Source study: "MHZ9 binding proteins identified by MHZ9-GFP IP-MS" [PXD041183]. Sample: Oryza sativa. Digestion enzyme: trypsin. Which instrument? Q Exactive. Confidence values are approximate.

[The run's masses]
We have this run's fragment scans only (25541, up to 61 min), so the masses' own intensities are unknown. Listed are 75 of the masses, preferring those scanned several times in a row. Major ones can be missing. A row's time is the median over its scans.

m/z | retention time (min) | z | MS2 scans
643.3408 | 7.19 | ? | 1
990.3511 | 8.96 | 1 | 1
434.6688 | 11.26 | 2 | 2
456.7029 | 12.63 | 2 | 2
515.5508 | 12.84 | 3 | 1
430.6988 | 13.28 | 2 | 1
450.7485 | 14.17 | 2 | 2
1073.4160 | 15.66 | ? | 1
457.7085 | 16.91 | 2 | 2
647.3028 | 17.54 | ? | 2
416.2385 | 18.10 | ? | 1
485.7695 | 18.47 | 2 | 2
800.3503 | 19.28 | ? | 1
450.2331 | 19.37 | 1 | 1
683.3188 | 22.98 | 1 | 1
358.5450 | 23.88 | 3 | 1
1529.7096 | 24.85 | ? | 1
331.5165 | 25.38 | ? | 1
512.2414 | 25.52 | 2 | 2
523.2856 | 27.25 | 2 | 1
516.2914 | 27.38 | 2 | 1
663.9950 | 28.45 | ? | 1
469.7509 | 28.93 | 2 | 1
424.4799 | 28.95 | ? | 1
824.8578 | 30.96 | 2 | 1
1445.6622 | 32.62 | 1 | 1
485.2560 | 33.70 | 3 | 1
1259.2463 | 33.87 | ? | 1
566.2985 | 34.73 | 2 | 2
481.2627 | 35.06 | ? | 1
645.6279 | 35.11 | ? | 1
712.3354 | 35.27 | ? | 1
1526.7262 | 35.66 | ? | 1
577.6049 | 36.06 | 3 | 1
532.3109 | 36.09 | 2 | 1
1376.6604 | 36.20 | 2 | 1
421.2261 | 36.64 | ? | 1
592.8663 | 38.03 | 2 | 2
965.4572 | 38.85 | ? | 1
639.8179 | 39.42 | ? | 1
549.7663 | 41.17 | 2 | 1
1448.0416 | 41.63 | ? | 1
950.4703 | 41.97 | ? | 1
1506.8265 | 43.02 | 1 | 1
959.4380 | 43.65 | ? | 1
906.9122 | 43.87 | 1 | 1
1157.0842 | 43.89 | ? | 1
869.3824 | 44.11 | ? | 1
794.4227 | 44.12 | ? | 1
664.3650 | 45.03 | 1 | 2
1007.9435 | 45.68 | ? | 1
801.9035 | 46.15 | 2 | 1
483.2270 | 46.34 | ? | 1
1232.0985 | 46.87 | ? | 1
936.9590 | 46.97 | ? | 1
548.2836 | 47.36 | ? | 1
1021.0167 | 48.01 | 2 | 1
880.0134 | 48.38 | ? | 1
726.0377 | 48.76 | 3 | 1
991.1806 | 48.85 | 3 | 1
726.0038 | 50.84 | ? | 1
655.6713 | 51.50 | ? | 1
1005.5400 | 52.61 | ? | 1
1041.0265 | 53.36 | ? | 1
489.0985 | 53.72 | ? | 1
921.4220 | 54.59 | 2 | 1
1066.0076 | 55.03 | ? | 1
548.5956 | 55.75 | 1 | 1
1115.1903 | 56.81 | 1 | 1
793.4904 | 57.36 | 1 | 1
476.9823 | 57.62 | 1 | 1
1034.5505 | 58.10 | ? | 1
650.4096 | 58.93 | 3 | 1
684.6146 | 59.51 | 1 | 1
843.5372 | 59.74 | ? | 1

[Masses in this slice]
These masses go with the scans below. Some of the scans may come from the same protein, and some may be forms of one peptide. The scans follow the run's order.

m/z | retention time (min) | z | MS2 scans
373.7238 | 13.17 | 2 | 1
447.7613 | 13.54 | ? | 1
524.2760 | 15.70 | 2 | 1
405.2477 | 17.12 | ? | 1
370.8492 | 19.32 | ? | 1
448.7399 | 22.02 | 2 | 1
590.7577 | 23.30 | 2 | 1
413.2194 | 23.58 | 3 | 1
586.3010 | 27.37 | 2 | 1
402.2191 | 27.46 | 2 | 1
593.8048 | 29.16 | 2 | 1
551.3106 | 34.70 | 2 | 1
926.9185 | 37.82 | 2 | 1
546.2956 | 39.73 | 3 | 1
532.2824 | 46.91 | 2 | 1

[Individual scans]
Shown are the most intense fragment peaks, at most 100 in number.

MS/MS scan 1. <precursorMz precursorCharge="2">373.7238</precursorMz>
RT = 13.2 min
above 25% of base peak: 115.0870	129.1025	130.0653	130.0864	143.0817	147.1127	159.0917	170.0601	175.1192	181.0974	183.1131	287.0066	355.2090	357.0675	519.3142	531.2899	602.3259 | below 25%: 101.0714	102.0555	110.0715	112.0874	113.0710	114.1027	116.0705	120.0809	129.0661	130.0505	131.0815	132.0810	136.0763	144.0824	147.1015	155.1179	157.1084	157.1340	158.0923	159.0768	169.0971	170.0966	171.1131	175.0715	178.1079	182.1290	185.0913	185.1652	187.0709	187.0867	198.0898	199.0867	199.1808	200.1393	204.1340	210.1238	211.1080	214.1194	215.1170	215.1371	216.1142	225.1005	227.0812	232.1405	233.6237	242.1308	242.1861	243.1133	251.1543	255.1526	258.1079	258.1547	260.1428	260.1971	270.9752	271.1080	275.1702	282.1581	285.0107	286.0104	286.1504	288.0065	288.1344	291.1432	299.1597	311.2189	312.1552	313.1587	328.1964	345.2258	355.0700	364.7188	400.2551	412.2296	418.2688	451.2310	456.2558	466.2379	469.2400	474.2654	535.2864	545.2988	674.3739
Fragment ions:
147.1127 y1 +K
260.1971 y2 +L
418.2688 y4 +GT
519.3142 y5 +T
129.1025 y1-18
130.0864 y1-17
242.1861 y2-18
400.2551 y4-18
251.1543 y5-18^2
210.1238 b2-18
211.1080 b2-17
312.1552 b3-17
469.2400 b5-18
101.0714 a1
200.1393 a2
364.7188 precursor-18^2
Best candidate: QVTGTLK, probability 90%

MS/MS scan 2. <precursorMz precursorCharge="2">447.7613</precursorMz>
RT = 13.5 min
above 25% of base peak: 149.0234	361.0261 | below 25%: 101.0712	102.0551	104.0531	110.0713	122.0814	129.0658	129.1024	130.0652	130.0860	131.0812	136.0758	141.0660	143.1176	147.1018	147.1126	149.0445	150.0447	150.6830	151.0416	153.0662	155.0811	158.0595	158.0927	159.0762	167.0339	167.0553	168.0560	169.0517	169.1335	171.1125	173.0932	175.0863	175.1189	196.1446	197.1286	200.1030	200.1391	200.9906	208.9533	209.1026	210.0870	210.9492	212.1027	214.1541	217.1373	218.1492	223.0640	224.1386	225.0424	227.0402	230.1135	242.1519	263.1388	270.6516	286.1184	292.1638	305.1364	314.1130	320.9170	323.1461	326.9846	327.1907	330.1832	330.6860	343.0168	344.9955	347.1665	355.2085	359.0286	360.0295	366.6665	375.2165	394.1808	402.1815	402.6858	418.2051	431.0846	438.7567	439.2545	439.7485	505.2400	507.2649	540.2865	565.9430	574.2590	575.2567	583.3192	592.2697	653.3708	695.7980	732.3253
Fragment ions:
147.1126 y1 +K
218.1492 y2 +A
355.2085 y3 +H
540.2865 y5 +GQ
270.6516 y5^2
653.3708 y6 +L
327.1907 y6^2
242.1519 b2 +QL
129.1024 y1-18
130.0860 y1-17
200.1391 y2-18
375.2165 y7-17^2
224.1386 b2-18
330.1832 b6-18^2
101.0712 a1
214.1541 a2
438.7567 precursor-18^2
439.2545 precursor-17^2
110.0713 imm H
Best candidate: QLLGQHAK, probability 90%

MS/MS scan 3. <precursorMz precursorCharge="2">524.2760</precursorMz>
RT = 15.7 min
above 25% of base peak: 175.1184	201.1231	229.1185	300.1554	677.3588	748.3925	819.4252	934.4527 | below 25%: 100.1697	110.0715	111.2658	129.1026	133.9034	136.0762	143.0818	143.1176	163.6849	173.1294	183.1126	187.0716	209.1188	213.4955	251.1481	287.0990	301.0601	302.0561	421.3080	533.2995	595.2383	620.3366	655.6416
Fragment ions:
175.1184 y1 +R
533.2995 y5
620.3366 y6 +S
677.3588 y7 +G
748.3925 y8 +A
819.4252 y9 +A
934.4527 y10 +D
229.1185 b2 +ID
300.1554 b3 +A
201.1231 a2
143.0818 AA internal
187.0716 DA internal
Best candidate: IDAAGSGTVTR, probability 99%

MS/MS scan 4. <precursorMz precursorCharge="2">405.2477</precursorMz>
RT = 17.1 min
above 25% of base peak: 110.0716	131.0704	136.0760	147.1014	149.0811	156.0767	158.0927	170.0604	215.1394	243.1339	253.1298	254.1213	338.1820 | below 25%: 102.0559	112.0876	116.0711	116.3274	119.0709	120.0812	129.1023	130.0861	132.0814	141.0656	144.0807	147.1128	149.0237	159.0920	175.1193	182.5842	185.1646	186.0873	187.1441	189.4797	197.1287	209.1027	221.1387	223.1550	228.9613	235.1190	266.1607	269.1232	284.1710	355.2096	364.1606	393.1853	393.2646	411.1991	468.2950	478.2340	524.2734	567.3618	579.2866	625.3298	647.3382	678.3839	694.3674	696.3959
Fragment ions:
147.1128 y1 +K
284.1710 y2 +H
355.2096 y3 +A
567.3618 y5 +LV
696.3959 y6 +E
243.1339 b2 +LE
129.1023 y1-18
130.0861 y1-17
266.1607 y2-18
338.1820 y3-17
215.1394 a2
102.0559 imm E
110.0716 imm H
Best candidate: LELVAHK, probability 75%

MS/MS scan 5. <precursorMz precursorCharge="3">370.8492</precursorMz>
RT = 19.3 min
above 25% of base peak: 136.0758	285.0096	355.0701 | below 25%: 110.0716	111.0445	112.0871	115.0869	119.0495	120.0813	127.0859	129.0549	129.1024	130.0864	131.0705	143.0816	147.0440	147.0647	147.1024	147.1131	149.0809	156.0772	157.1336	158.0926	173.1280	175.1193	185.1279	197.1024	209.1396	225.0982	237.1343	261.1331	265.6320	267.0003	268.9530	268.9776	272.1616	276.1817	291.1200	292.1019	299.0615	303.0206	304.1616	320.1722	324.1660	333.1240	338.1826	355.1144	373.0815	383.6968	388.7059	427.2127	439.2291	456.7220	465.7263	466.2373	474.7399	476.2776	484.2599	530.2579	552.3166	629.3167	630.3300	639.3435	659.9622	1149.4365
Fragment ions:
175.1193 y1 +R
338.1826 y2 +Y
439.2291 y3 +T
552.3166 y4 +L
639.3435 y5 +S
320.1722 y5^2
388.7059 y6^2 +H
158.0926 y1-17
465.7263 y8-17^2
110.0716 imm H
112.0871 imm R-17
136.0758 imm Y
Best candidate: YGNHSLTYR, probability 99%

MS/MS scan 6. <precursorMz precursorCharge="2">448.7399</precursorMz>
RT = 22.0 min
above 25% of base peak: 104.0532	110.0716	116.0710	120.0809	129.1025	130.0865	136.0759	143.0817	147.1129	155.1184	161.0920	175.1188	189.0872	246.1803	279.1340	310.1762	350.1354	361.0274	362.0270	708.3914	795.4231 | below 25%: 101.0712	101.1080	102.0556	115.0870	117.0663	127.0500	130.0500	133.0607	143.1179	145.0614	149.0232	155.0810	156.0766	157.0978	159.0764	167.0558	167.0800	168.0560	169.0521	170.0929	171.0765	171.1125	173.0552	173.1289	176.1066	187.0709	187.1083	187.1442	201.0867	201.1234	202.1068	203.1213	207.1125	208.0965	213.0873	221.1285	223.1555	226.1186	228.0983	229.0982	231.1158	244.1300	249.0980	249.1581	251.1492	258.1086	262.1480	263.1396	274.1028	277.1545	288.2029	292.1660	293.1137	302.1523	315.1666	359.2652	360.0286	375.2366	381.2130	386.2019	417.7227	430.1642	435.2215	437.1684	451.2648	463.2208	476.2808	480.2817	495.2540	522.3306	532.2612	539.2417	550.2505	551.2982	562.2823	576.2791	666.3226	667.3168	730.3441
Fragment ions:
147.1129 y1 +K
246.1803 y2 +V
359.2652 y3 +L
522.3306 y4 +Y
708.3914 y6 +GE
795.4231 y7 +S
189.0872 b2 +TS
129.1025 y1-18
130.0865 y1-17
171.0765 b2-18
228.0983 b3-18
161.0920 a2
274.1028 SGE internal
350.1354 GEY internal
437.1684 SGEY internal
463.2208 GEYL internal
101.1080 imm K
102.0556 imm E
136.0759 imm Y
Best candidate: TSGEYLVK, probability 99%
Apparently also in the isolation window: KDAAENTMVAYK, charge 3, m/z 447.56; its peaks: b2 244.1300, y2 310.1762, b3 315.1666, y3 381.2130, b4 386.2019, y4 480.2817

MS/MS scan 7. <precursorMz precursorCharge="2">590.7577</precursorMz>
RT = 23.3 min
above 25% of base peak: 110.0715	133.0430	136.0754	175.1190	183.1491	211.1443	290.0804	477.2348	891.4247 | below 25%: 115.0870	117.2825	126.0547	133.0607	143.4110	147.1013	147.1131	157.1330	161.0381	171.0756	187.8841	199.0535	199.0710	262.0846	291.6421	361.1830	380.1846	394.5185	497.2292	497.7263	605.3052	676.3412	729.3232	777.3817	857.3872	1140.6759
Fragment ions:
175.1190 y1 +R
361.1830 y3 +GE
605.3052 y5 +ML
676.3412 y6 +A
777.3817 y7 +T
891.4247 y8 +N
290.0804 b2 +C(cam)E
133.0430 a1
262.0846 a2
Best candidate: C(cam)ENTAMLGER, probability 99%

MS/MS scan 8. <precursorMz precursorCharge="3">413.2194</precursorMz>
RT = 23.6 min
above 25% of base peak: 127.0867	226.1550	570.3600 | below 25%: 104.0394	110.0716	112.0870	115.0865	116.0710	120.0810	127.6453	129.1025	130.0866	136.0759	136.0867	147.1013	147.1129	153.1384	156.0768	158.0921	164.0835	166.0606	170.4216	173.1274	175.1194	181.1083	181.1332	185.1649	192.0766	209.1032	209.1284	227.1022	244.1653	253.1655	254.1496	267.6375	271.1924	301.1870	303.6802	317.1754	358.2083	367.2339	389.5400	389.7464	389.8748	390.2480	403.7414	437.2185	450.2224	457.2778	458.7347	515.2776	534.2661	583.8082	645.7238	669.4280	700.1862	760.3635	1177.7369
Fragment ions:
175.1194 y1 +R
437.2185 y3 +FD
534.2661 y4 +P
267.6375 y4^2
760.3635 y6 +PE
458.7347 y7^2 +R
515.2776 y8^2 +L
583.8082 y9^2 +H
389.5400 y9^3
209.1032 b2 +AH
158.0921 y1-17
450.2224 y7-17^2
181.1083 a2
110.0716 imm H
112.0870 imm R-17
120.0810 imm F
Best candidate: AHLRPEPFDR, probability 99%

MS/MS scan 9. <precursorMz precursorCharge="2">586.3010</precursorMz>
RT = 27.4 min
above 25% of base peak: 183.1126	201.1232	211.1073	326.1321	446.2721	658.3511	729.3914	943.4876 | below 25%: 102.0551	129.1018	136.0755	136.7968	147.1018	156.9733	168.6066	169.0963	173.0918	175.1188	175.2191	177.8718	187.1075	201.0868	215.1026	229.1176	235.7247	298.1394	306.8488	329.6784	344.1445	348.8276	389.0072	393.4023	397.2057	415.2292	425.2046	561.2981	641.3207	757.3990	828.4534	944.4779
Fragment ions:
175.1188 y1 +R
446.2721 y4 +GTI
561.2981 y5 +D
658.3511 y6 +P
329.6784 y6^2
729.3914 y7 +A
828.4534 y8 +V
943.4876 y9 +D
229.1176 b2 +EV
344.1445 b3 +D
641.3207 y6-17
211.1073 b2-18
326.1321 b3-18
425.2046 b4-18
102.0551 a1
201.1232 a2
169.0963 AP internal
187.1075 VD-28 internal
215.1026 VD internal
Best candidate: EVDVAPDGTIR, probability 99%

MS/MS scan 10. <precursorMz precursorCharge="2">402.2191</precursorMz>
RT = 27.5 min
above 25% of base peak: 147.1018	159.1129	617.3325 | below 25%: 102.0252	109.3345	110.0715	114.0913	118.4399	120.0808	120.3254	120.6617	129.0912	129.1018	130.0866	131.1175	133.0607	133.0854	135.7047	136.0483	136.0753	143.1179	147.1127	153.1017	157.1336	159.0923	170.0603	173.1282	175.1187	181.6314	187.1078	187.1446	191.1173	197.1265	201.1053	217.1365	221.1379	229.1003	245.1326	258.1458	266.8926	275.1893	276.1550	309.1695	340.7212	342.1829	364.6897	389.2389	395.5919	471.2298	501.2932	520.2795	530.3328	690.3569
Fragment ions:
147.1127 y1 +K
276.1550 y2 +E
389.2389 y3 +L
520.2795 y4 +M
617.3325 y5 +P
309.1695 y5^2
187.1078 b2 +SV
129.1018 y1-18
130.0866 y1-17
258.1458 y2-18
159.1129 a2
342.1829 PML internal
471.2298 PMLE internal
Best candidate: SVPMLEK, probability 98%

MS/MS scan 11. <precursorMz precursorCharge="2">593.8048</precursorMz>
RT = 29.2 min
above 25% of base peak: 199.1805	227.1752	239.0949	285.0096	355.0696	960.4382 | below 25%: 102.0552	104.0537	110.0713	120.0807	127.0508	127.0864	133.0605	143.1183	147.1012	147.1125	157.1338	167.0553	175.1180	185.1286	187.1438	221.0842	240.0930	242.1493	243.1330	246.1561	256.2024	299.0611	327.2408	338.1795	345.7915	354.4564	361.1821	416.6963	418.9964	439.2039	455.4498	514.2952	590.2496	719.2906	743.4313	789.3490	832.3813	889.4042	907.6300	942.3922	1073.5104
Fragment ions:
175.1180 y1 +R
246.1561 y2 +A
361.1821 y3 +D
590.2496 y5 +ND
719.2906 y6 +E
832.3813 y7 +L
416.6963 y7^2
889.4042 y8 +G
960.4382 y9 +A
1073.5104 y10 +L
227.1752 b2 +IL
199.1805 a2
242.1493 LAG internal
102.0552 imm E
Best candidate: ILAGLENDDAR, probability 99%

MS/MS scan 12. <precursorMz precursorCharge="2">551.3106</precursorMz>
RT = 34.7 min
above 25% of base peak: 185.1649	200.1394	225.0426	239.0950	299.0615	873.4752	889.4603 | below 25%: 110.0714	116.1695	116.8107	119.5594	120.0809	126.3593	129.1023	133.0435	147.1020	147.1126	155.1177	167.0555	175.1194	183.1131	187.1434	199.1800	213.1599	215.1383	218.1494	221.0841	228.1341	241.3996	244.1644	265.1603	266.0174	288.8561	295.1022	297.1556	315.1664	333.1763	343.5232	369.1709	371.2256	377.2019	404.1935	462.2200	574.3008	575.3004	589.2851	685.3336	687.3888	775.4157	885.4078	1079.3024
Fragment ions:
147.1126 y1 +K
218.1494 y2 +A
333.1763 y3 +D
462.2200 y4 +E
575.3004 y5 +I
775.4157 y7 +SL
889.4603 y8 +N
213.1599 b2 +LV
129.1023 y1-18
200.1394 y2-18
315.1664 y3-18
185.1649 a2
Best candidate: LVNSLIEDAK, probability 99%

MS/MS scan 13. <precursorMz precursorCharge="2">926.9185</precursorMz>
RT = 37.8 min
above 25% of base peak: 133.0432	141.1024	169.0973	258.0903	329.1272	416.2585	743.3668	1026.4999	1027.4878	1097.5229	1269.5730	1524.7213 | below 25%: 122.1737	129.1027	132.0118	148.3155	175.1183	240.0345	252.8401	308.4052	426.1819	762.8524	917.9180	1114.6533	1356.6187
Fragment ions:
175.1183 y1 +R
416.2585 y3 +IQ
743.3668 y6 +PDD
1026.4999 y8 +PW
1097.5229 y9 +A
1269.5730 y11 +GD
1356.6187 y12 +S
1524.7213 y14 +PA
762.8524 y14^2
169.0973 b2 +AP
329.1272 b3 +C(cam)
426.1819 b4 +P
141.1024 a2
917.9180 precursor-18^2
258.0903 PC(cam) internal
133.0432 imm C(cam)
Best candidate: APC(cam)PASGDAPWPDDIQR, probability 99%

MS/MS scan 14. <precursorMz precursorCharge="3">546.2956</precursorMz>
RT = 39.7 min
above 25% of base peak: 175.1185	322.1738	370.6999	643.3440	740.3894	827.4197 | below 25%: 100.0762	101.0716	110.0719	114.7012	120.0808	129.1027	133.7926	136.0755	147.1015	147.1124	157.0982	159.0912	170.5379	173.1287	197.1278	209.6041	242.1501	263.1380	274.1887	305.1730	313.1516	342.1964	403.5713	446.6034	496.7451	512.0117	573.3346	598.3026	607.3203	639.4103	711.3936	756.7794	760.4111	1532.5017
Fragment ions:
175.1185 y1 +R
643.3440 y5
322.1738 y5^2
740.3894 y6 +P
370.6999 y6^2
827.4197 y7 +S
598.3026 b5
711.3936 b6 +L
110.0719 imm H
136.0755 imm Y
Best candidate: LPSHYLVSPPEIER, probability 90%

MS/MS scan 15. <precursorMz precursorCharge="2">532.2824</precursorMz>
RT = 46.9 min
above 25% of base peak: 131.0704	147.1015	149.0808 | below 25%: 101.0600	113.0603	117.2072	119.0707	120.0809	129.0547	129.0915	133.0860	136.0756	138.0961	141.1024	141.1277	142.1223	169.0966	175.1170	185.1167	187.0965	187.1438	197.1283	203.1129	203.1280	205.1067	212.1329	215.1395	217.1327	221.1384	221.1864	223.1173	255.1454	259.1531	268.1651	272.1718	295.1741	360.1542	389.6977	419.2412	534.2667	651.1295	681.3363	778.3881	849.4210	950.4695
Fragment ions:
175.1170 y1 +R
272.1718 y2 +P
419.2412 y3 +F
534.2667 y4 +D
681.3363 y5 +F
778.3881 y6 +P
389.6977 y6^2
849.4210 y7 +A
950.4695 y8 +T
215.1395 b2 +LT
255.1454 y2-17
197.1283 b2-18
268.1651 b3-18
187.1438 a2
360.1542 PFD internal
120.0809 imm F
Best candidate: LTAPFDFPR, probability 99%

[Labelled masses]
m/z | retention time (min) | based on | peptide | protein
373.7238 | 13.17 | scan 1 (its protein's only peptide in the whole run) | QVTGTLK | Os08g0177700 protein (A0A0P0XCL4) (rests on one peptide)
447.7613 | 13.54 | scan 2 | QLLGQHAK | Pyruvate kinase (Q0J908)
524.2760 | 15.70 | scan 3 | IDAAGSGTVTR | EF-hand domain-containing protein (Q9AUZ8)
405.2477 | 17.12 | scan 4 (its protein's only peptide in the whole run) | LELVAHK (uncertain) | NB-ARC domain-containing protein (B9G6J4), if the peptide is right (rests on one peptide)
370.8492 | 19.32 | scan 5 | YGNHSLTYR | EF-hand domain-containing protein (Q9AUZ8)
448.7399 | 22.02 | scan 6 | TSGEYLVK | phosphoglycerate mutase (2,3-diphosphoglycerate-independent) (Q5QMK7)
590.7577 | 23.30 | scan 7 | C(cam)ENTAMLGER | Pyruvate kinase (Q0J908)
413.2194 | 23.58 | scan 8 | AHLRPEPFDR | CML7
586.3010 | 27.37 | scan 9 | EVDVAPDGTIR | CML7
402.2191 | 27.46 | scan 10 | SVPMLEK | Pyruvate kinase (Q0J908)
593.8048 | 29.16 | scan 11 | ILAGLENDDAR | Pyruvate kinase (Q0J908)
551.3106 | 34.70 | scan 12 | LVNSLIEDAK | EF-hand domain-containing protein (Q9AUZ8)
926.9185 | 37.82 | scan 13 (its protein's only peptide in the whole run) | APC(cam)PASGDAPWPDDIQR | DNA-damage-repair/toleration protein-like (A0A5S6RCP5) (rests on one peptide)
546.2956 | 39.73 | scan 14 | LPSHYLVSPPEIER | phosphoglycerate mutase (2,3-diphosphoglycerate-independent) (Q5QMK7)
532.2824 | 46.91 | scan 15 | LTAPFDFPR | CML7

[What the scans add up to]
- Scans 2, 7, 10 and 11: 4 peptides of Pyruvate kinase (Os04g0677500, Q0J908). These scans cover residues 9-19, 35-41, 167-176 and 227-234 of its 511 residues.
- Scans 3, 5 and 12: 3 peptides of EF-hand domain-containing protein (OSJNBa0026O12.1, Q9AUZ8). These scans cover residues 51-60, 192-202 and 385-393 of its 578 residues.
- Scans 6 and 14: 2 peptides of phosphoglycerate mutase (2,3-diphosphoglycerate-independent) (Os01g0817700, Q5QMK7). These scans cover residues 327-348 of its 559 residues.
- Scans 8, 9 and 15: 3 peptides of Probable calcium-binding protein CML7 (CML7, Q84VG0). These scans cover residues 59-67, 74-83 and 127-137 of its 148 residues.